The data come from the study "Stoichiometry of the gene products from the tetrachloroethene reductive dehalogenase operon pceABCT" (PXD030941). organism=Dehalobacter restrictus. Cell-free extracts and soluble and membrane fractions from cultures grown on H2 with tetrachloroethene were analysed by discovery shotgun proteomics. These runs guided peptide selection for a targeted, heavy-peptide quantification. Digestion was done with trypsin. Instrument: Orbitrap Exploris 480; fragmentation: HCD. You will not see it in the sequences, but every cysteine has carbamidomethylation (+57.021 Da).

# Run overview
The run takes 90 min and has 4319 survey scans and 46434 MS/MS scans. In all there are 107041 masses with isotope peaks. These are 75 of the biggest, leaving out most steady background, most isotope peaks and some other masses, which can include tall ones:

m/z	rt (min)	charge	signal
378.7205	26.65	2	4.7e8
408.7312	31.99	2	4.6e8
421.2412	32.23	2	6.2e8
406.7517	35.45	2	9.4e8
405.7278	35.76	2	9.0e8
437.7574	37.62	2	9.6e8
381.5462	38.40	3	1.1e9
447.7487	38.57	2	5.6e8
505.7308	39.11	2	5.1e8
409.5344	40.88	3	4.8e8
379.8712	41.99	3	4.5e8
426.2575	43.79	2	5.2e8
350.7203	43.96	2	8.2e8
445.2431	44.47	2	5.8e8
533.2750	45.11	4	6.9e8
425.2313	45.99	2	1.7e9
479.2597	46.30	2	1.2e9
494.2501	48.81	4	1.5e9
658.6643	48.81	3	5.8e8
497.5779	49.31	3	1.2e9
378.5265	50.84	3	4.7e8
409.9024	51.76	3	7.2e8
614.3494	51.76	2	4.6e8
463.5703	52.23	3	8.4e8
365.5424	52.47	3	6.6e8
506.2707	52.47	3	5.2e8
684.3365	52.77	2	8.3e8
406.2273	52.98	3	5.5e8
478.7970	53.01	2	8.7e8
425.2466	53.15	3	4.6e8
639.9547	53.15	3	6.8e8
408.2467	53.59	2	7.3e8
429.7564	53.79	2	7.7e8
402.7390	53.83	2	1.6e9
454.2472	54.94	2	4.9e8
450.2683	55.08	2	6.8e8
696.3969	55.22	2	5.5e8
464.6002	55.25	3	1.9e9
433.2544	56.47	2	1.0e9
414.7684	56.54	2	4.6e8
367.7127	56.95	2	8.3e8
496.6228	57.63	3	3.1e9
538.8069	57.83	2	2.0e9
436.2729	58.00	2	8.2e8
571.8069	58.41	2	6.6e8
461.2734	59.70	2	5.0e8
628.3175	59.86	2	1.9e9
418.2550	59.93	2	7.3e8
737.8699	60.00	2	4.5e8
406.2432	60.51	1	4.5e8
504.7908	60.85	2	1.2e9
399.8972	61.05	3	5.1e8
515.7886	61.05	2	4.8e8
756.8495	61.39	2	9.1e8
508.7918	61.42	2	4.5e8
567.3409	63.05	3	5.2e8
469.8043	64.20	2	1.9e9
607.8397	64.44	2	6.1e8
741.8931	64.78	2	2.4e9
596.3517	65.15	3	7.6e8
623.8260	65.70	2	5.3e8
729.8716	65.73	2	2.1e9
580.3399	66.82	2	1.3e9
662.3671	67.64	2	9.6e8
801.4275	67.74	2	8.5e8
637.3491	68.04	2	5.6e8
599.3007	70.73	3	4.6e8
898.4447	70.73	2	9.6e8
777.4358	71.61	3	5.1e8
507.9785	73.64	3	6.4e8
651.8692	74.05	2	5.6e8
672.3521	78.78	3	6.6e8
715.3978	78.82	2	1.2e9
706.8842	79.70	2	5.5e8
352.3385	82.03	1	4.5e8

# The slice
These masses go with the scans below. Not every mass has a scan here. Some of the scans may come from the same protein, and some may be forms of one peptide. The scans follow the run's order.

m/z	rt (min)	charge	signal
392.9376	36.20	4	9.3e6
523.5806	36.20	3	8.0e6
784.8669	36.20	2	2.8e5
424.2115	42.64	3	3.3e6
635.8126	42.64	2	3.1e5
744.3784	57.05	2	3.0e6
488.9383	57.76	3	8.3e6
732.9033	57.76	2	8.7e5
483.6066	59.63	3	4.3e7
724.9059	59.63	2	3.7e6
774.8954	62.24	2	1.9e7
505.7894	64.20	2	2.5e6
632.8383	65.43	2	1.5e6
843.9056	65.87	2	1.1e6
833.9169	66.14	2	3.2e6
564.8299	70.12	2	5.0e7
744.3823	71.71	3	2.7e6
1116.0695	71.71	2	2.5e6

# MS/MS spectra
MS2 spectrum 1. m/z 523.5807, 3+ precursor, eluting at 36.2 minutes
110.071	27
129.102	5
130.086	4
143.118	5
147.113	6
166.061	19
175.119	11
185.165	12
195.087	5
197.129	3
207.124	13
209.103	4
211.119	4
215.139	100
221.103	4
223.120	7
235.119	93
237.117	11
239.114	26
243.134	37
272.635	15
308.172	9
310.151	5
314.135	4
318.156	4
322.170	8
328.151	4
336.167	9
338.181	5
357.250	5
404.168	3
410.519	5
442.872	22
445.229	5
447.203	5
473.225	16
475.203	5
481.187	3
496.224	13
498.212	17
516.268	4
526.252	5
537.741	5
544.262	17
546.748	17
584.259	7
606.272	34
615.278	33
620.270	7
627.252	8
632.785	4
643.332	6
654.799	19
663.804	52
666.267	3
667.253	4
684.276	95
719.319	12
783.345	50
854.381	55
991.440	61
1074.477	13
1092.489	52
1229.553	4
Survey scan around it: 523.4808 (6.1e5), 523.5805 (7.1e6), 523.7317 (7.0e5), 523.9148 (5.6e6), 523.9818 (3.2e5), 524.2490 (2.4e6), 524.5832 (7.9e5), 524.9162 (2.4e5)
Call: IEPHTHAVGECYR
Certainty: 99%
Source protein: Valine--tRNA ligase (valS, A0A857DKL6)
Fragment annotation:
110.071	27	imm H
129.102	5	unassigned
130.086	4	unassigned
143.118	5	unassigned
147.113	6	unassigned
166.061	19	unassigned
175.119	11	y1+
185.165	12	unassigned
195.087	5	unassigned
197.129	3	unassigned
207.124	13	PH-CO internal
209.103	4	HA internal
211.119	4	HT-CO internal
215.139	100	a2+
221.103	4	HT-H2O internal
223.120	7	unassigned
235.119	93	PH internal
237.117	11	unassigned
239.114	26	HT internal
243.134	37	b2+
272.635	15	unassigned
308.172	9	HAV internal
310.151	5	THA internal
314.135	4	unassigned
318.156	4	PHT-H2O internal
322.170	8	unassigned
328.151	4	unassigned
336.167	9	PHT internal
338.181	5	y2+
357.250	5	unassigned
404.168	3	unassigned
410.519	5	y10+++
442.872	22	y11+++
445.229	5	unassigned
447.203	5	unassigned
473.225	16	PHTH internal
475.203	5	unassigned
481.187	3	y3-NH3+
496.224	13	y8++
498.212	17	y3+
516.268	4	unassigned
526.252	5	unassigned
537.741	5	y9-H2O++
544.262	17	PHTHA internal
546.748	17	y9++
584.259	7	unassigned
606.272	34	y10-H2O++
615.278	33	y10++
620.270	7	unassigned
627.252	8	y4+
632.785	4	unassigned
643.332	6	PHTHAV internal
654.799	19	y11-H2O++
663.804	52	y11++
666.267	3	y5-H2O+
667.253	4	y5-NH3+
684.276	95	y5+
719.319	12	y12-H2O++
783.345	50	y6+
854.381	55	y7+
991.440	61	y8+
1074.477	13	y9-H2O+
1092.489	52	y9+
1229.553	4	y10+

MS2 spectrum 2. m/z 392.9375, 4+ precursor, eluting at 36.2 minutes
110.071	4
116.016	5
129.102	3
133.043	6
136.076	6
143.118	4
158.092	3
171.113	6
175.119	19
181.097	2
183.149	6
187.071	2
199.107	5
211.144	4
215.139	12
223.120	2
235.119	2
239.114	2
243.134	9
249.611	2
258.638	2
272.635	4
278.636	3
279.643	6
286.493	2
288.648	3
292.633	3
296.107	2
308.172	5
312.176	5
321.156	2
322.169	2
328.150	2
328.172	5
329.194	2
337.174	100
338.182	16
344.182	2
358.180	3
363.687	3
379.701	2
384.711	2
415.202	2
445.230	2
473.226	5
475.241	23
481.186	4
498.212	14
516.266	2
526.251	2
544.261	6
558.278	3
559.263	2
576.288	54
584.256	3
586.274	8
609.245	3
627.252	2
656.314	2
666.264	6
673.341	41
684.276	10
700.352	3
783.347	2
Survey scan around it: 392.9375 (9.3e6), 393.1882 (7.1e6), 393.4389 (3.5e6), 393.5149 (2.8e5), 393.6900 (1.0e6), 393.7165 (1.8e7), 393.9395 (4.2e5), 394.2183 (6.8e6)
Same neutral mass as scan 1, in a different charge state and at about the same time. Shared peaks include that scan's b2+, y1+, y2+, y3+, y4+, y5+ and y6+.
Call: IEPHTHAVGECYR
Certainty: 99%
Source protein: Valine--tRNA ligase (valS, A0A857DKL6)
Fragment annotation:
110.071	4	imm H
116.016	5	unassigned
129.102	3	unassigned
133.043	6	imm C(cam)
136.076	6	imm Y
143.118	4	unassigned
158.092	3	y1-NH3+
171.113	6	unassigned
175.119	19	y1+
181.097	2	unassigned
183.149	6	unassigned
187.071	2	unassigned
199.107	5	unassigned
211.144	4	unassigned
215.139	12	a2+
223.120	2	unassigned
235.119	2	unassigned
239.114	2	unassigned
243.134	9	b2+
249.611	2	y3++
258.638	2	unassigned
272.635	4	unassigned
278.636	3	unassigned
279.643	6	unassigned
286.493	2	unassigned
288.648	3	unassigned
292.633	3	unassigned
296.107	2	unassigned
308.172	5	HAV internal
312.176	5	unassigned
321.156	2	y2-NH3+
322.169	2	unassigned
328.150	2	unassigned
328.172	5	unassigned
329.194	2	unassigned
337.174	100	unassigned
338.182	16	y2+
344.182	2	unassigned
358.180	3	b6++
363.687	3	unassigned
379.701	2	unassigned
384.711	2	unassigned
415.202	2	unassigned
445.230	2	unassigned
473.226	5	PHTH internal
475.241	23	unassigned
481.186	4	y3-NH3+
498.212	14	y3+
516.266	2	unassigned
526.251	2	unassigned
544.261	6	PHTHA internal
558.278	3	unassigned
559.263	2	unassigned
576.288	54	unassigned
584.256	3	unassigned
586.274	8	unassigned
609.245	3	y4-H2O+
627.252	2	y4+
656.314	2	unassigned
666.264	6	y5-H2O+
673.341	41	unassigned
684.276	10	y5+
700.352	3	unassigned
783.347	2	y6+

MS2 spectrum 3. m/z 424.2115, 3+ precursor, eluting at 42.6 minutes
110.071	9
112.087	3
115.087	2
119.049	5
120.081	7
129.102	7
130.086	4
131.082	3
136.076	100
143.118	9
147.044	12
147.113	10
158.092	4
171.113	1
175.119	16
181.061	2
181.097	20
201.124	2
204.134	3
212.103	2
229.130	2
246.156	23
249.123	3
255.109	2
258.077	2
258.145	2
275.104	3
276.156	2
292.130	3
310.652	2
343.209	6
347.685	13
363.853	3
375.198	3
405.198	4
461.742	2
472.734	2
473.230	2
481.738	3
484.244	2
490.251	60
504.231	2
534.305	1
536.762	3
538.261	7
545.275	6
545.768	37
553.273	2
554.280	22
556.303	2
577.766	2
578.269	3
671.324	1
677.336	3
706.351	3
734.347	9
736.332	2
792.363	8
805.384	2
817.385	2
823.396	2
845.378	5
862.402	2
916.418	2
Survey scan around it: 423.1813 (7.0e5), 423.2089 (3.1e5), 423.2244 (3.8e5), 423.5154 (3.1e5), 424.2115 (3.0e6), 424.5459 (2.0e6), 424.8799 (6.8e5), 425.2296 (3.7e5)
Call: YQGLDRYEAR
Certainty: 99%
Source protein: Valine--tRNA ligase (valS, A0A857DKL6)
Fragment annotation:
110.071	9	unassigned
112.087	3	imm R-NH3
115.087	2	unassigned
119.049	5	unassigned
120.081	7	unassigned
129.102	7	unassigned
130.086	4	unassigned
131.082	3	unassigned
136.076	100	imm Y
143.118	9	GL-CO internal
147.044	12	unassigned
147.113	10	unassigned
158.092	4	y1-NH3+
171.113	1	GL internal
175.119	16	y1+
181.061	2	unassigned
181.097	20	unassigned
201.124	2	unassigned
204.134	3	unassigned
212.103	2	unassigned
229.130	2	y2-NH3+
246.156	23	y2+
249.123	3	unassigned
255.109	2	unassigned
258.077	2	unassigned
258.145	2	unassigned
275.104	3	b2-NH3+
276.156	2	unassigned
292.130	3	b2+
310.652	2	unassigned
343.209	6	unassigned
347.685	13	y5++
363.853	3	unassigned
375.198	3	y3+
405.198	4	y6++
461.742	2	y7++
472.734	2	unassigned
473.230	2	unassigned
481.738	3	y8-NH3++
484.244	2	unassigned
490.251	60	y8++
504.231	2	b8-H2O++
534.305	1	unassigned
536.762	3	unassigned
538.261	7	y4+
545.275	6	y9-H2O++
545.768	37	y9-NH3++
553.273	2	unassigned
554.280	22	y9++
556.303	2	unassigned
577.766	2	unassigned
578.269	3	unassigned
671.324	1	unassigned
677.336	3	y5-NH3+
706.351	3	unassigned
734.347	9	unassigned
736.332	2	unassigned
792.363	8	y6-NH3+
805.384	2	unassigned
817.385	2	unassigned
823.396	2	unassigned
845.378	5	unassigned
862.402	2	unassigned
916.418	2	unassigned

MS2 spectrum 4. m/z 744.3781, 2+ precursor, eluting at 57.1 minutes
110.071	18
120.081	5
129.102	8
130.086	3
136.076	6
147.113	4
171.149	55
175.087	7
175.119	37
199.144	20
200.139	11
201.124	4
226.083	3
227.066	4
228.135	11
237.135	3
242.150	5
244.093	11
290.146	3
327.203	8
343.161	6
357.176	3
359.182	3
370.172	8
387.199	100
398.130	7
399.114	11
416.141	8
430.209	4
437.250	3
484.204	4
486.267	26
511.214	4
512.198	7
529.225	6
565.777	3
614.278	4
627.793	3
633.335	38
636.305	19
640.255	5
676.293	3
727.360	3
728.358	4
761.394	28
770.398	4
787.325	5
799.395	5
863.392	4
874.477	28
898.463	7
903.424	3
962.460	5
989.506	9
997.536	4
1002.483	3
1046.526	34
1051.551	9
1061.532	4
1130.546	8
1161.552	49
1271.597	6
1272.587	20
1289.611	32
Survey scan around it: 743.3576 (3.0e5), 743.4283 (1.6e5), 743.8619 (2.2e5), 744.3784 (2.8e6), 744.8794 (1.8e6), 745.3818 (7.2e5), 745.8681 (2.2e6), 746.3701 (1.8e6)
Call: VVQDGDLQFVPDR
Certainty: 99%
Source protein: Valine--tRNA ligase (valS, A0A857DKL6)
Fragment annotation:
110.071	18	unassigned
120.081	5	imm F
129.102	8	unassigned
130.086	3	unassigned
136.076	6	unassigned
147.113	4	unassigned
171.149	55	a2+
175.087	7	unassigned
175.119	37	y1+
199.144	20	b2+
200.139	11	VQ-CO internal
201.124	4	unassigned
226.083	3	unassigned
227.066	4	unassigned
228.135	11	VQ internal
237.135	3	unassigned
242.150	5	LQ internal
244.093	11	QD internal
290.146	3	y2+
327.203	8	b3+
343.161	6	VQD internal
357.176	3	DLQ internal
359.182	3	unassigned
370.172	8	y3-NH3+
387.199	100	y3+
398.130	7	unassigned
399.114	11	unassigned
416.141	8	QDGD internal
430.209	4	unassigned
437.250	3	unassigned
484.204	4	unassigned
486.267	26	y4+
511.214	4	unassigned
512.198	7	unassigned
529.225	6	unassigned
565.777	3	unassigned
614.278	4	b6+
627.793	3	unassigned
633.335	38	y5+
636.305	19	y11-H2O++
640.255	5	unassigned
676.293	3	unassigned
727.360	3	b7+
728.358	4	unassigned
761.394	28	y6+
770.398	4	unassigned
787.325	5	unassigned
799.395	5	unassigned
863.392	4	unassigned
874.477	28	y7+
898.463	7	unassigned
903.424	3	unassigned
962.460	5	unassigned
989.506	9	y8+
997.536	4	unassigned
1002.483	3	b9+
1046.526	34	y9+
1051.551	9	unassigned
1061.532	4	unassigned
1130.546	8	unassigned
1161.552	49	y10+
1271.597	6	y11-H2O+
1272.587	20	y11-NH3+
1289.611	32	y11+

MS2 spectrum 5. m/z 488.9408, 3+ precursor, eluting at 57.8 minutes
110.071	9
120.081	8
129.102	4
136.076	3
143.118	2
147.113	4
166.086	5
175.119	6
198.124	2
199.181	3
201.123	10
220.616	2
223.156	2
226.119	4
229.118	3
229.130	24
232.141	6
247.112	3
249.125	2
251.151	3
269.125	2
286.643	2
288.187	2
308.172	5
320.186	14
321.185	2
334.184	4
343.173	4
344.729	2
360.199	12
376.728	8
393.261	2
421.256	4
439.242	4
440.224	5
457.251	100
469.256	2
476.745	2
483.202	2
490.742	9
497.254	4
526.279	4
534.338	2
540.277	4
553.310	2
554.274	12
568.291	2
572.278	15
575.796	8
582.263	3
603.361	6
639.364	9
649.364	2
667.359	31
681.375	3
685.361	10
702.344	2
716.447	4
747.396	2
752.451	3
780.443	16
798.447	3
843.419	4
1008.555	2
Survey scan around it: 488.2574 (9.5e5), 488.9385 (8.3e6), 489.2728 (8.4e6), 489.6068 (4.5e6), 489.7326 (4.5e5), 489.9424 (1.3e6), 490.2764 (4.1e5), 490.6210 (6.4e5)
Call: VM(ox)IHGLILDPQGR
Certainty: 90%
Source protein: Valine--tRNA ligase (valS, A0A857DKL6)
Fragment annotation:
110.071	9	imm H
120.081	8	unassigned
129.102	4	unassigned
136.076	3	unassigned
143.118	2	unassigned
147.113	4	unassigned
166.086	5	unassigned
175.119	6	y1+
198.124	2	PQ-CO internal
199.181	3	unassigned
201.123	10	LD-CO internal
220.616	2	y4-NH3++
223.156	2	IH-CO internal
226.119	4	PQ internal
229.118	3	LD internal
229.130	24	y4++
232.141	6	y2+
247.112	3	b2+
249.125	2	unassigned
251.151	3	IH internal
269.125	2	unassigned
286.643	2	y5++
288.187	2	unassigned
308.172	5	IHG internal
320.186	14	unassigned
321.185	2	unassigned
334.184	4	b6++
343.173	4	y3-NH3+
344.729	2	unassigned
360.199	12	b3+
376.728	8	unassigned
393.261	2	unassigned
421.256	4	IHGL internal
439.242	4	y4-H2O+
440.224	5	y4-NH3+
457.251	100	y4+
469.256	2	a4+
476.745	2	unassigned
483.202	2	unassigned
490.742	9	unassigned
497.254	4	b4+
526.279	4	a5+
534.338	2	unassigned
540.277	4	unassigned
553.310	2	b10++
554.274	12	b5+
568.291	2	unassigned
572.278	15	y5+
575.796	8	unassigned
582.263	3	unassigned
603.361	6	b6-CH4SO+
639.364	9	a6+
649.364	2	unassigned
667.359	31	b6+
681.375	3	unassigned
685.361	10	y6+
702.344	2	unassigned
716.447	4	b7-CH4SO+
747.396	2	unassigned
752.451	3	a7+
780.443	16	b7+
798.447	3	y7+
843.419	4	unassigned
1008.555	2	b9+

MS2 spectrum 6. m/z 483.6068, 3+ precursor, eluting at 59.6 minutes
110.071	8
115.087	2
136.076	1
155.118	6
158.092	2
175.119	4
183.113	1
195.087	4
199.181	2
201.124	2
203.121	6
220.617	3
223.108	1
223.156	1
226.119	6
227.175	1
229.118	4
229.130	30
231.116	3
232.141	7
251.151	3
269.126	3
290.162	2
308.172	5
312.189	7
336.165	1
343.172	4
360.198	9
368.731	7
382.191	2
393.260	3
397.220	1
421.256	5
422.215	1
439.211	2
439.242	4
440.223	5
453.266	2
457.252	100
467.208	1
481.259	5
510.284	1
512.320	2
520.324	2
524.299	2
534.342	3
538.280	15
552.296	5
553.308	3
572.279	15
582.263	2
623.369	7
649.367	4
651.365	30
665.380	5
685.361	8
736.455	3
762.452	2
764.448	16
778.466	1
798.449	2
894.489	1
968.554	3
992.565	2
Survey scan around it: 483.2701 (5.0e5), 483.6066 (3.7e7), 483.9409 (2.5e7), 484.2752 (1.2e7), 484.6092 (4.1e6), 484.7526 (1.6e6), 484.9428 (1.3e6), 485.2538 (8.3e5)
Against scan 5, this peptide measures about 16.00 Da lighter. Recurring here: that scan's y1+, y2+, y4+, y4++, y5+, y6+ and y7+. Shifted by that mass: scan 5's b2+ to 231.116, b4+ to 481.259, b5+ to 538.280, b6+ to 651.365, b7+ to 764.448.
Call: VMIHGLILDPQGR
Certainty: 99%
Source protein: Valine--tRNA ligase (valS, A0A857DKL6)
Fragment annotation:
110.071	8	imm H
115.087	2	unassigned
136.076	1	unassigned
155.118	6	unassigned
158.092	2	y1-NH3+
175.119	4	y1+
183.113	1	unassigned
195.087	4	HG internal
199.181	2	LI-CO internal
201.124	2	LD-CO internal
203.121	6	a2+
220.617	3	y4-NH3++
223.108	1	unassigned
223.156	1	IH-CO internal
226.119	6	PQ internal
227.175	1	LI internal
229.118	4	LD internal
229.130	30	y4++
231.116	3	b2+
232.141	7	y2+
251.151	3	IH internal
269.126	3	unassigned
290.162	2	unassigned
308.172	5	IHG internal
312.189	7	unassigned
336.165	1	unassigned
343.172	4	y3-NH3+
360.198	9	y3+
368.731	7	unassigned
382.191	2	MIH internal
393.260	3	unassigned
397.220	1	unassigned
421.256	5	IHGL internal
422.215	1	unassigned
439.211	2	MIHG internal
439.242	4	y4-H2O+
440.223	5	y4-NH3+
453.266	2	a4+
457.252	100	y4+
467.208	1	unassigned
481.259	5	b4+
510.284	1	a5+
512.320	2	unassigned
520.324	2	unassigned
524.299	2	unassigned
534.342	3	unassigned
538.280	15	b5+
552.296	5	unassigned
553.308	3	y10++
572.279	15	y5+
582.263	2	unassigned
623.369	7	a6+
649.367	4	unassigned
651.365	30	b6+
665.380	5	unassigned
685.361	8	y6+
736.455	3	a7+
762.452	2	unassigned
764.448	16	b7+
778.466	1	unassigned
798.449	2	y7+
894.489	1	unassigned
968.554	3	y9+
992.565	2	b9+

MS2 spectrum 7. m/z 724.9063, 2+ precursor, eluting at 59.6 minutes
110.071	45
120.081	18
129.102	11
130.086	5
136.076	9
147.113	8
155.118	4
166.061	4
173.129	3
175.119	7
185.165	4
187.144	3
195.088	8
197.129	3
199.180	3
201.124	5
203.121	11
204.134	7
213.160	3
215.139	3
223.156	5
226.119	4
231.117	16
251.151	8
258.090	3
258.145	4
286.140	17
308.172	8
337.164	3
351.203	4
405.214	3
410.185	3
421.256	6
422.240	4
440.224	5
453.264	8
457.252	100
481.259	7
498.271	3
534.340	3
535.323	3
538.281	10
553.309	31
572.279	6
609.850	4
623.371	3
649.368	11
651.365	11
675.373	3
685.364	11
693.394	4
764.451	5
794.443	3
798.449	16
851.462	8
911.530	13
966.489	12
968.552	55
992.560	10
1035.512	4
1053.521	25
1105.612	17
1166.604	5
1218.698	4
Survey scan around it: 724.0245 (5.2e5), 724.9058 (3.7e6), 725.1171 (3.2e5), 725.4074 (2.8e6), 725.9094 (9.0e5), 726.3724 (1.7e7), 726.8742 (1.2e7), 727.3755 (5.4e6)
The same neutral mass as scan 6, in a different charge state and at about the same time. Recurring here: scan 6's b9+, y1+, y4+, y5+, y6+, y7+, y9+ and y10++.
Call: VMIHGLILDPQGR
Certainty: 99%
Source protein: Valine--tRNA ligase (valS, A0A857DKL6)
Fragment annotation:
110.071	45	imm H
120.081	18	unassigned
129.102	11	unassigned
130.086	5	unassigned
136.076	9	unassigned
147.113	8	unassigned
155.118	4	unassigned
166.061	4	unassigned
173.129	3	unassigned
175.119	7	y1+
185.165	4	unassigned
187.144	3	unassigned
195.088	8	HG internal
197.129	3	unassigned
199.180	3	unassigned
201.124	5	unassigned
203.121	11	a2+
204.134	7	unassigned
213.160	3	unassigned
215.139	3	unassigned
223.156	5	IH-CO internal
226.119	4	PQ internal
231.117	16	b2+
251.151	8	IH internal
258.090	3	unassigned
258.145	4	unassigned
286.140	17	unassigned
308.172	8	IHG internal
337.164	3	unassigned
351.203	4	unassigned
405.214	3	unassigned
410.185	3	unassigned
421.256	6	IHGL internal
422.240	4	unassigned
440.224	5	y4-NH3+
453.264	8	a4+
457.252	100	y4+
481.259	7	b4+
498.271	3	unassigned
534.340	3	unassigned
535.323	3	unassigned
538.281	10	b5+
553.309	31	y10++
572.279	6	y5+
609.850	4	y11++
623.371	3	a6+
649.368	11	unassigned
651.365	11	b6+
675.373	3	y12++
685.364	11	y6+
693.394	4	unassigned
764.451	5	b7+
794.443	3	unassigned
798.449	16	y7+
851.462	8	unassigned
911.530	13	y8+
966.489	12	unassigned
968.552	55	y9+
992.560	10	b9+
1035.512	4	unassigned
1053.521	25	unassigned
1105.612	17	y10+
1166.604	5	unassigned
1218.698	4	y11+

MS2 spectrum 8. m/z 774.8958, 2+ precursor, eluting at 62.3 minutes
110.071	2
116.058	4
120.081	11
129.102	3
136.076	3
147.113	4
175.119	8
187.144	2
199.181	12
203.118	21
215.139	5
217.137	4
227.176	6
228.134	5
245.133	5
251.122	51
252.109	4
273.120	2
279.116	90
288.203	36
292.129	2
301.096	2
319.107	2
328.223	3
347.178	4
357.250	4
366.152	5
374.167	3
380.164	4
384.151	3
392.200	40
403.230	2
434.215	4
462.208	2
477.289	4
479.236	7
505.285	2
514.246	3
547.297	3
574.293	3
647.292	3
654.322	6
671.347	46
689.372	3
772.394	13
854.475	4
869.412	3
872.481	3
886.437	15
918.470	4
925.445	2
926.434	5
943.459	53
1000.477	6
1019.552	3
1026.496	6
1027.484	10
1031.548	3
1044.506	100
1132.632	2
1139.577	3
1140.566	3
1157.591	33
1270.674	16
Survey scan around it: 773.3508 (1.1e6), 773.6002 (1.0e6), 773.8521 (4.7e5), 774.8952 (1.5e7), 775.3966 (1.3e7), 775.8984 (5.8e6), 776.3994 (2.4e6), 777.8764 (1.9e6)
Call: FMLITGNTPGNDLR
Certainty: 99%
Source protein: Valine--tRNA ligase (valS, A0A857DKL6)
Fragment annotation:
110.071	2	unassigned
116.058	4	unassigned
120.081	11	imm F
129.102	3	unassigned
136.076	3	unassigned
147.113	4	unassigned
175.119	8	y1+
187.144	2	IT-CO internal
199.181	12	LI-CO internal
203.118	21	unassigned
215.139	5	IT internal
217.137	4	ML-CO internal
227.176	6	LI internal
228.134	5	unassigned
245.133	5	ML internal
251.122	51	a2+
252.109	4	unassigned
273.120	2	TGN internal
279.116	90	b2+
288.203	36	y2+
292.129	2	unassigned
301.096	2	unassigned
319.107	2	unassigned
328.223	3	LIT internal
347.178	4	unassigned
357.250	4	unassigned
366.152	5	unassigned
374.167	3	TGNT internal
380.164	4	unassigned
384.151	3	PGND internal
392.200	40	b3+
403.230	2	y3+
434.215	4	unassigned
462.208	2	unassigned
477.289	4	a4+
479.236	7	unassigned
505.285	2	b4+
514.246	3	y10-NH3++
547.297	3	unassigned
574.293	3	y5+
647.292	3	unassigned
654.322	6	y6-NH3+
671.347	46	y6+
689.372	3	unassigned
772.394	13	y7+
854.475	4	unassigned
869.412	3	y8-NH3+
872.481	3	unassigned
886.437	15	y8+
918.470	4	unassigned
925.445	2	y9-H2O+
926.434	5	y9-NH3+
943.459	53	y9+
1000.477	6	unassigned
1019.552	3	unassigned
1026.496	6	y10-H2O+
1027.484	10	y10-NH3+
1031.548	3	unassigned
1044.506	100	y10+
1132.632	2	unassigned
1139.577	3	y11-H2O+
1140.566	3	y11-NH3+
1157.591	33	y11+
1270.674	16	y12+

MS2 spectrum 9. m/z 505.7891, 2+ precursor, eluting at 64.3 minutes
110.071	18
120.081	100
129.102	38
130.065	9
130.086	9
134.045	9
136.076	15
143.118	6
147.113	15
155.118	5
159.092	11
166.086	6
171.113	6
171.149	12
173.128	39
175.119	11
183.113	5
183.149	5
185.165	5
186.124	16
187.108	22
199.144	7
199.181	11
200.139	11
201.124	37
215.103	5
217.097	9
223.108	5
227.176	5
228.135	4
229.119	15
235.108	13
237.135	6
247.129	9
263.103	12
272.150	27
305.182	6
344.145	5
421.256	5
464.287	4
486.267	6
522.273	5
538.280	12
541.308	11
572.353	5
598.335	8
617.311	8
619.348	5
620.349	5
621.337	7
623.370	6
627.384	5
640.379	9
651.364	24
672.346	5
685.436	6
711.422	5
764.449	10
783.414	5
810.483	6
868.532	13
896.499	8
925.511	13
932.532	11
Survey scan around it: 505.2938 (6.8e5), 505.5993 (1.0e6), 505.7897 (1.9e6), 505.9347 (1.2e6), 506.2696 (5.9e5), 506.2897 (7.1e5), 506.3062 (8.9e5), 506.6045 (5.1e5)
Compared with scan 7, this peptide measures about 438.23 Da lighter. The peaks in common include that scan's b5+, b6+ and b7+. Moved by the same mass: that scan's y5+ to 134.045 (y1+ here), y6+ to 247.129 (y2+ here).
Call: VMIHGLILD
Certainty: 60%
Other contenders: another sequence or form, probability 40%
Source protein: Valine--tRNA ligase (valS, A0A857DKL6), if the peptide is right
Fragment annotation:
110.071	18	imm H
120.081	100	unassigned
129.102	38	unassigned
130.065	9	unassigned
130.086	9	unassigned
134.045	9	y1+
136.076	15	unassigned
143.118	6	unassigned
147.113	15	unassigned
155.118	5	unassigned
159.092	11	unassigned
166.086	6	unassigned
171.113	6	unassigned
171.149	12	unassigned
173.128	39	unassigned
175.119	11	unassigned
183.113	5	unassigned
183.149	5	unassigned
185.165	5	unassigned
186.124	16	unassigned
187.108	22	unassigned
199.144	7	unassigned
199.181	11	unassigned
200.139	11	unassigned
201.124	37	unassigned
215.103	5	unassigned
217.097	9	unassigned
223.108	5	unassigned
227.176	5	unassigned
228.135	4	unassigned
229.119	15	y2-H2O+
235.108	13	unassigned
237.135	6	unassigned
247.129	9	y2+
263.103	12	unassigned
272.150	27	unassigned
305.182	6	unassigned
344.145	5	unassigned
421.256	5	unassigned
464.287	4	unassigned
486.267	6	unassigned
522.273	5	unassigned
538.280	12	b5+
541.308	11	unassigned
572.353	5	unassigned
598.335	8	unassigned
617.311	8	unassigned
619.348	5	unassigned
620.349	5	unassigned
621.337	7	unassigned
623.370	6	a6+
627.384	5	unassigned
640.379	9	unassigned
651.364	24	b6+
672.346	5	unassigned
685.436	6	unassigned
711.422	5	unassigned
764.449	10	b7+
783.414	5	unassigned
810.483	6	unassigned
868.532	13	unassigned
896.499	8	unassigned
925.511	13	unassigned
932.532	11	unassigned

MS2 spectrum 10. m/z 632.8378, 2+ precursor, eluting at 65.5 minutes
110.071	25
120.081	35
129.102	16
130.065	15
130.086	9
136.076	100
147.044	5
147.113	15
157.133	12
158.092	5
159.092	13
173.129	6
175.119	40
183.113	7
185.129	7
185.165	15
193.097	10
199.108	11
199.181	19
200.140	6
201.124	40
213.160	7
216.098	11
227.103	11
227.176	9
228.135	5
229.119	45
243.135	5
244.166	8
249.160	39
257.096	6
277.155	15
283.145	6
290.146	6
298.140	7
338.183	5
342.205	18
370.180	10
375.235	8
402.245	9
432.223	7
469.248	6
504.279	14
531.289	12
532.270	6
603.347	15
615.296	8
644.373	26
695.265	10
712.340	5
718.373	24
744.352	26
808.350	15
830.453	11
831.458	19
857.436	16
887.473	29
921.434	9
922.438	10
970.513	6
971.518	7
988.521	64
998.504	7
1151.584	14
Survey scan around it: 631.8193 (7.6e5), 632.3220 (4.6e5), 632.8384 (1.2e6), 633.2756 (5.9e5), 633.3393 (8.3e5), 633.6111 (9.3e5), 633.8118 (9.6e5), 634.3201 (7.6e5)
Call: IYTGWLENIR
Certainty: 99%
Source protein: Valine--tRNA ligase (valS, A0A857DKL6)
Fragment annotation:
110.071	25	unassigned
120.081	35	unassigned
129.102	16	unassigned
130.065	15	unassigned
130.086	9	unassigned
136.076	100	imm Y
147.044	5	unassigned
147.113	15	unassigned
157.133	12	unassigned
158.092	5	y1-NH3+
159.092	13	imm W
173.129	6	unassigned
175.119	40	y1+
183.113	7	unassigned
185.129	7	unassigned
185.165	15	unassigned
193.097	10	unassigned
199.108	11	unassigned
199.181	19	unassigned
200.140	6	unassigned
201.124	40	unassigned
213.160	7	unassigned
216.098	11	unassigned
227.103	11	unassigned
227.176	9	unassigned
228.135	5	unassigned
229.119	45	unassigned
243.135	5	unassigned
244.166	8	unassigned
249.160	39	a2+
257.096	6	unassigned
277.155	15	b2+
283.145	6	unassigned
290.146	6	unassigned
298.140	7	unassigned
338.183	5	unassigned
342.205	18	unassigned
370.180	10	unassigned
375.235	8	unassigned
402.245	9	y3+
432.223	7	unassigned
469.248	6	unassigned
504.279	14	unassigned
531.289	12	y4+
532.270	6	unassigned
603.347	15	unassigned
615.296	8	unassigned
644.373	26	y5+
695.265	10	unassigned
712.340	5	unassigned
718.373	24	unassigned
744.352	26	unassigned
808.350	15	unassigned
830.453	11	y6+
831.458	19	unassigned
857.436	16	unassigned
887.473	29	y7+
921.434	9	unassigned
922.438	10	unassigned
970.513	6	y8-H2O+
971.518	7	y8-H2O+ M+1
988.521	64	y8+
998.504	7	unassigned
1151.584	14	y9+
Looks chimeric with: DLLILEDEM(ox)R [z=2] - b2+ at 229.119; b3+ at 342.205; y5+ at 695.265; y6+ at 808.350; y7+ at 921.434

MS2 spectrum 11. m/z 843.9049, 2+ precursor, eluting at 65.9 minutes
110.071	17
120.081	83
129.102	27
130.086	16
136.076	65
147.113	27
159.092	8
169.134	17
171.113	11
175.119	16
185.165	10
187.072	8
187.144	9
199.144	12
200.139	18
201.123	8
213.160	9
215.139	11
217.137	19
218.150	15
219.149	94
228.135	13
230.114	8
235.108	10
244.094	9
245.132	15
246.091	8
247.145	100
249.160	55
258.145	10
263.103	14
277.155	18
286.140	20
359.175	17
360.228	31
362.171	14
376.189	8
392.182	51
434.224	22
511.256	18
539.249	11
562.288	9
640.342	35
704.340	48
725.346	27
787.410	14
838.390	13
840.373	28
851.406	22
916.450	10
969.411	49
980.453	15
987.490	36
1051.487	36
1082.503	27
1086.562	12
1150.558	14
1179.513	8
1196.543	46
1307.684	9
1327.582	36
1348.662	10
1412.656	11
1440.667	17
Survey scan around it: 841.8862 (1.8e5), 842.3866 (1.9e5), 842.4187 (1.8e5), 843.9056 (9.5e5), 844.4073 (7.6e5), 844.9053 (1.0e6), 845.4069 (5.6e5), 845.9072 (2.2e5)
Call: FVLMNLEDYQSEAK
Certainty: 99%
Source protein: Valine--tRNA ligase (valS, A0A857DKL6)
Fragment annotation:
110.071	17	unassigned
120.081	83	imm F
129.102	27	y1-H2O+
130.086	16	y1-NH3+
136.076	65	imm Y
147.113	27	y1+
159.092	8	unassigned
169.134	17	unassigned
171.113	11	unassigned
175.119	16	unassigned
185.165	10	VL-CO internal
187.072	8	unassigned
187.144	9	unassigned
199.144	12	unassigned
200.139	18	y2-H2O+
201.123	8	y2-NH3+
213.160	9	VL internal
215.139	11	unassigned
217.137	19	LM-CO internal
218.150	15	y2+
219.149	94	a2+
228.135	13	NL internal
230.114	8	unassigned
235.108	10	unassigned
244.094	9	unassigned
245.132	15	LM internal
246.091	8	MN internal
247.145	100	b2+
249.160	55	unassigned
258.145	10	unassigned
263.103	14	unassigned
277.155	18	unassigned
286.140	20	unassigned
359.175	17	LMN internal
360.228	31	b3+
362.171	14	unassigned
376.189	8	unassigned
392.182	51	unassigned
434.224	22	y4+
511.256	18	unassigned
539.249	11	unassigned
562.288	9	y5+
640.342	35	unassigned
704.340	48	unassigned
725.346	27	y6+
787.410	14	unassigned
838.390	13	unassigned
840.373	28	y7+
851.406	22	unassigned
916.450	10	unassigned
969.411	49	y8+
980.453	15	unassigned
987.490	36	unassigned
1051.487	36	unassigned
1082.503	27	y9+
1086.562	12	unassigned
1150.558	14	unassigned
1179.513	8	y10-NH3+
1196.543	46	y10+
1307.684	9	unassigned
1327.582	36	y11+
1348.662	10	unassigned
1412.656	11	unassigned
1440.667	17	y12+

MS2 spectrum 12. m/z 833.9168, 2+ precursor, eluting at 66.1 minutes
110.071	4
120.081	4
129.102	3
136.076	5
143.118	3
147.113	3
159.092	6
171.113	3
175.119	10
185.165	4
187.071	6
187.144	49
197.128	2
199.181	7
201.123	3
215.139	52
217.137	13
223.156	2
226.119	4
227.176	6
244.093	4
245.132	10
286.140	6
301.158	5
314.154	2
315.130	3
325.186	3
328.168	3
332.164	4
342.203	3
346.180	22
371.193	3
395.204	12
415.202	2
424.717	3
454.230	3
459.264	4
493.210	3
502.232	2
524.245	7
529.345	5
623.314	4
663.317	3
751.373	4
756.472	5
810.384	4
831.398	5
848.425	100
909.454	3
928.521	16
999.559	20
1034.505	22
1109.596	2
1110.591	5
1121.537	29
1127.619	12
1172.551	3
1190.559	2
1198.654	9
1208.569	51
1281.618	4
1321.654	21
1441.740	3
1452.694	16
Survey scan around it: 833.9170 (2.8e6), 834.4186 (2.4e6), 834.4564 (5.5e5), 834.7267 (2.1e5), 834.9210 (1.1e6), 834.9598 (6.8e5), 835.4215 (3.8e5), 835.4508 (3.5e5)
Call: TIMLSSWPQVEGYR
Certainty: 99%
Source protein: Valine--tRNA ligase (valS, A0A857DKL6)
Fragment annotation:
110.071	4	unassigned
120.081	4	unassigned
129.102	3	unassigned
136.076	5	imm Y
143.118	3	unassigned
147.113	3	unassigned
159.092	6	imm W
171.113	3	unassigned
175.119	10	y1+
185.165	4	unassigned
187.071	6	EG internal
187.144	49	a2+
197.128	2	b2-H2O+
199.181	7	unassigned
201.123	3	LS internal
215.139	52	b2+
217.137	13	IM-CO internal
223.156	2	unassigned
226.119	4	PQ internal
227.176	6	unassigned
244.093	4	unassigned
245.132	10	IM internal
286.140	6	VEG internal
301.158	5	unassigned
314.154	2	MLS-H2O internal
315.130	3	unassigned
325.186	3	PQV internal
328.168	3	b3-H2O+
332.164	4	MLS internal
342.203	3	unassigned
346.180	22	b3+
371.193	3	unassigned
395.204	12	y3+
415.202	2	unassigned
424.717	3	y7++
454.230	3	PQVE internal
459.264	4	b4+
493.210	3	unassigned
502.232	2	unassigned
524.245	7	y4+
529.345	5	unassigned
623.314	4	y5+
663.317	3	unassigned
751.373	4	y6+
756.472	5	unassigned
810.384	4	unassigned
831.398	5	y7-NH3+
848.425	100	y7+
909.454	3	unassigned
928.521	16	unassigned
999.559	20	unassigned
1034.505	22	y8+
1109.596	2	unassigned
1110.591	5	unassigned
1121.537	29	y9+
1127.619	12	unassigned
1172.551	3	unassigned
1190.559	2	y10-H2O+
1198.654	9	unassigned
1208.569	51	y10+
1281.618	4	unassigned
1321.654	21	y11+
1441.740	3	unassigned
1452.694	16	y12+
Looks chimeric with: LLDQAQAGDNIGALLR [z=2] - b2+ at 227.176; b3+ at 342.203; y5+ at 529.345; y7+ at 756.472; y9+ at 928.521; y10+ at 999.559; y11+ at 1127.619; y12+ at 1198.654; y14+ at 1441.740

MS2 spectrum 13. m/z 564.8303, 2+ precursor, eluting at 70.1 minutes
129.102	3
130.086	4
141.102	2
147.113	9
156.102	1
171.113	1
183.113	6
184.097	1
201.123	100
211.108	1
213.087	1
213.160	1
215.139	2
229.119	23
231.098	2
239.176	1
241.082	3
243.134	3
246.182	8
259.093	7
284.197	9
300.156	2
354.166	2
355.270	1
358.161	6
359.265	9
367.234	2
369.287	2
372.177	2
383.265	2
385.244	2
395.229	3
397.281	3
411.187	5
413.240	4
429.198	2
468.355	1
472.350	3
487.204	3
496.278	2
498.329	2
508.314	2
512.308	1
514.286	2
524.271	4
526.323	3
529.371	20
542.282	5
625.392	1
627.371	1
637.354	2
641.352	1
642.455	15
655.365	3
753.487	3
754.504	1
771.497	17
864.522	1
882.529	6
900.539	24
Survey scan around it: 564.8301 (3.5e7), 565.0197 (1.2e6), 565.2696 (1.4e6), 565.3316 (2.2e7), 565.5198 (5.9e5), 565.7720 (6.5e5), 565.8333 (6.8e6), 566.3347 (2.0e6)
Call: DLEELGLLVK
Certainty: 99%
Source protein: Valine--tRNA ligase (valS, A0A857DKL6)
Fragment annotation:
129.102	3	y1-H2O+
130.086	4	y1-NH3+
141.102	2	unassigned
147.113	9	y1+
156.102	1	unassigned
171.113	1	LG internal
183.113	6	unassigned
184.097	1	unassigned
201.123	100	a2+
211.108	1	b2-H2O+
213.087	1	unassigned
213.160	1	LV internal
215.139	2	LE-CO internal
229.119	23	b2+
231.098	2	EE-CO internal
239.176	1	unassigned
241.082	3	EE-H2O internal
243.134	3	LE internal
246.182	8	y2+
259.093	7	EE internal
284.197	9	LGL internal
300.156	2	ELG internal
354.166	2	LEE-H2O internal
355.270	1	unassigned
358.161	6	b3+
359.265	9	y3+
367.234	2	unassigned
369.287	2	unassigned
372.177	2	LEE internal
383.265	2	GLLV internal
385.244	2	unassigned
395.229	3	unassigned
397.281	3	LGLL internal
411.187	5	unassigned
413.240	4	ELGL internal
429.198	2	EELG internal
468.355	1	unassigned
472.350	3	y4+
487.204	3	b4+
496.278	2	unassigned
498.329	2	unassigned
508.314	2	unassigned
512.308	1	unassigned
514.286	2	unassigned
524.271	4	unassigned
526.323	3	unassigned
529.371	20	y5+
542.282	5	unassigned
625.392	1	unassigned
627.371	1	unassigned
637.354	2	unassigned
641.352	1	unassigned
642.455	15	y6+
655.365	3	unassigned
753.487	3	y7-H2O+
754.504	1	unassigned
771.497	17	y7+
864.522	1	unassigned
882.529	6	y8-H2O+
900.539	24	y8+

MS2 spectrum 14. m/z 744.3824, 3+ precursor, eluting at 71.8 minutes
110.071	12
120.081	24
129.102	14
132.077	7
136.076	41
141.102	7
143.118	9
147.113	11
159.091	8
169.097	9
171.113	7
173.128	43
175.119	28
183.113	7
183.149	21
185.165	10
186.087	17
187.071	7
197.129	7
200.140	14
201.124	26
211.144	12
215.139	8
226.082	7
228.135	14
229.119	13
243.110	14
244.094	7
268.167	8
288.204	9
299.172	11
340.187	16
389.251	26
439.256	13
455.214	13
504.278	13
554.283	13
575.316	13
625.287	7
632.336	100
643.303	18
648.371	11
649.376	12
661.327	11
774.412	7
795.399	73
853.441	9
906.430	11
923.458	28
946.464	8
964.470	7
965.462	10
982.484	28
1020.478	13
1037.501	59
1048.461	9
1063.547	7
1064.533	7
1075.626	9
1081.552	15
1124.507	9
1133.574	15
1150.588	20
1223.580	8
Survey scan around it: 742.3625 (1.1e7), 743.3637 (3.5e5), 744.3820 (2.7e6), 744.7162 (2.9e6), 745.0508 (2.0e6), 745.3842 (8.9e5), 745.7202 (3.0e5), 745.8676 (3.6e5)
Call: SLGNGVDPIEVINQYGADTLR
Certainty: 99%
Source protein: Valine--tRNA ligase (valS, A0A857DKL6)
Fragment annotation:
110.071	12	unassigned
120.081	24	unassigned
129.102	14	unassigned
132.077	7	unassigned
136.076	41	imm Y
141.102	7	unassigned
143.118	9	LG-CO internal
147.113	11	unassigned
159.091	8	unassigned
169.097	9	unassigned
171.113	7	LG internal
173.128	43	a2+
175.119	28	y1+
183.113	7	b2-H2O+
183.149	21	PI-CO internal
185.165	10	unassigned
186.087	17	unassigned
187.071	7	AD internal
197.129	7	TL-H2O internal
200.140	14	IN-CO internal
201.124	26	b2+
211.144	12	PI internal
215.139	8	TL internal
226.082	7	unassigned
228.135	14	IN internal
229.119	13	EV internal
243.110	14	NQ internal
244.094	7	GAD internal
268.167	8	unassigned
288.204	9	y2+
299.172	11	unassigned
340.187	16	PIE internal
389.251	26	y3+
439.256	13	PIEV internal
455.214	13	DPIE internal
504.278	13	y4+
554.283	13	unassigned
575.316	13	y5+
625.287	7	unassigned
632.336	100	y6+
643.303	18	b7+
648.371	11	unassigned
649.376	12	unassigned
661.327	11	unassigned
774.412	7	unassigned
795.399	73	y7+
853.441	9	b9+
906.430	11	y8-NH3+
923.458	28	y8+
946.464	8	unassigned
964.470	7	b10-H2O+
965.462	10	b10-NH3+
982.484	28	b10+
1020.478	13	y9-NH3+
1037.501	59	y9+
1048.461	9	unassigned
1063.547	7	b11-H2O+
1064.533	7	b11-NH3+
1075.626	9	unassigned
1081.552	15	b11+
1124.507	9	unassigned
1133.574	15	unassigned
1150.588	20	y10+
1223.580	8	unassigned

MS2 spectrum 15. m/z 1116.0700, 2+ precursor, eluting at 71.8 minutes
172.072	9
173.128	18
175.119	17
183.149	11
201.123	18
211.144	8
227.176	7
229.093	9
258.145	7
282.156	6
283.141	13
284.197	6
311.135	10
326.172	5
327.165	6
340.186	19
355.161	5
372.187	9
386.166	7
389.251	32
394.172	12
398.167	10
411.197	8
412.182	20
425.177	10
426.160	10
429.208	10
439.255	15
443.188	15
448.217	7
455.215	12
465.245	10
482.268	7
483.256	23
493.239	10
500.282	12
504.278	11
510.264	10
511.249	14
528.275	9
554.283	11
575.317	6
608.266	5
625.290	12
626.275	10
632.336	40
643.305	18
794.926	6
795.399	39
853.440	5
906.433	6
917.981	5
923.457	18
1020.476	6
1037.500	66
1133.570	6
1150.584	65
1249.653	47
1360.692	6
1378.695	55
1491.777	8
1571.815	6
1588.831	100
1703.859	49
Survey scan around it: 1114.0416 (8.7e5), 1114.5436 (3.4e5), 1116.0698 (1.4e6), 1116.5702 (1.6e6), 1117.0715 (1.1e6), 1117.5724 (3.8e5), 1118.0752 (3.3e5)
The same neutral mass as scan 14, at another charge and at about the same time. Shared peaks include that scan's y3+, y4+, y5+, y6+, y7+, y8+, y9+ and y10+.
Call: SLGNGVDPIEVINQYGADTLR
Certainty: 99%
Source protein: Valine--tRNA ligase (valS, A0A857DKL6)
Fragment annotation:
172.072	9	GN internal
173.128	18	a2+
175.119	17	y1+
183.149	11	PI-CO internal
201.123	18	b2+
211.144	8	PI internal
227.176	7	unassigned
229.093	9	GNG internal
258.145	7	b3+
282.156	6	unassigned
283.141	13	unassigned
284.197	6	unassigned
311.135	10	unassigned
326.172	5	DPI internal
327.165	6	unassigned
340.186	19	PIE internal
355.161	5	b4-NH3+
372.187	9	b4+
386.166	7	NGVD internal
389.251	32	y3+
394.172	12	unassigned
398.167	10	unassigned
411.197	8	b5-H2O+
412.182	20	b5-NH3+
425.177	10	unassigned
426.160	10	unassigned
429.208	10	b5+
439.255	15	PIEV internal
443.188	15	unassigned
448.217	7	unassigned
455.215	12	DPIE internal
465.245	10	unassigned
482.268	7	unassigned
483.256	23	unassigned
493.239	10	unassigned
500.282	12	a6+
504.278	11	y4+
510.264	10	b6-H2O+
511.249	14	b6-NH3+
528.275	9	b6+
554.283	11	unassigned
575.317	6	y5+
608.266	5	unassigned
625.290	12	b7-H2O+
626.275	10	b7-NH3+
632.336	40	y6+
643.305	18	b7+
794.926	6	y14++
795.399	39	y7+
853.440	5	b9+
906.433	6	y8-NH3+
917.981	5	unassigned
923.457	18	y8+
1020.476	6	y9-NH3+
1037.500	66	y9+
1133.570	6	unassigned
1150.584	65	y10+
1249.653	47	y11+
1360.692	6	y12-H2O+
1378.695	55	y12+
1491.777	8	y13+
1571.815	6	y14-NH3+
1588.831	100	y14+
1703.859	49	y15+

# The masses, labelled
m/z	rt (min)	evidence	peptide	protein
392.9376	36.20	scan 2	IEPHTHAVGECYR	valS
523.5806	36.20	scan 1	IEPHTHAVGECYR	valS
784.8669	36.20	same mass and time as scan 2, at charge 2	IEPHTHAVGECYR	valS
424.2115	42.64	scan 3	YQGLDRYEAR	valS
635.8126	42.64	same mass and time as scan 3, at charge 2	YQGLDRYEAR	valS
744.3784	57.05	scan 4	VVQDGDLQFVPDR	valS
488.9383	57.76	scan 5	VM(ox)IHGLILDPQGR	valS
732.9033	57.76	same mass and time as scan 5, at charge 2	VM(ox)IHGLILDPQGR	valS
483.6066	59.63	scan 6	VMIHGLILDPQGR	valS
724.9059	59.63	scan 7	VMIHGLILDPQGR	valS
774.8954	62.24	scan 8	FMLITGNTPGNDLR	valS
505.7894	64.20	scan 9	VMIHGLILD (uncertain)	valS, if the peptide is right
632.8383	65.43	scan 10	IYTGWLENIR	valS
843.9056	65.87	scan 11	FVLMNLEDYQSEAK	valS
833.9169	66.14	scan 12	TIMLSSWPQVEGYR	valS
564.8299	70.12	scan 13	DLEELGLLVK	valS
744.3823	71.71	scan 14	SLGNGVDPIEVINQYGADTLR	valS
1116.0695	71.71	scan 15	SLGNGVDPIEVINQYGADTLR	valS

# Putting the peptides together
- Scans 1, 2, 3, 4, 5, 6, 7, 8, 10, 11, 12, 13, 14 and 15: 10 peptides of Valine--tRNA ligase (valS, A0A857DKL6). These scans cover residues 313-322, 328-350, 377-389, 393-402, 514-526, 531-565, 587-600 and 713-726 of its 891 residues. Scan 9 may belong here too.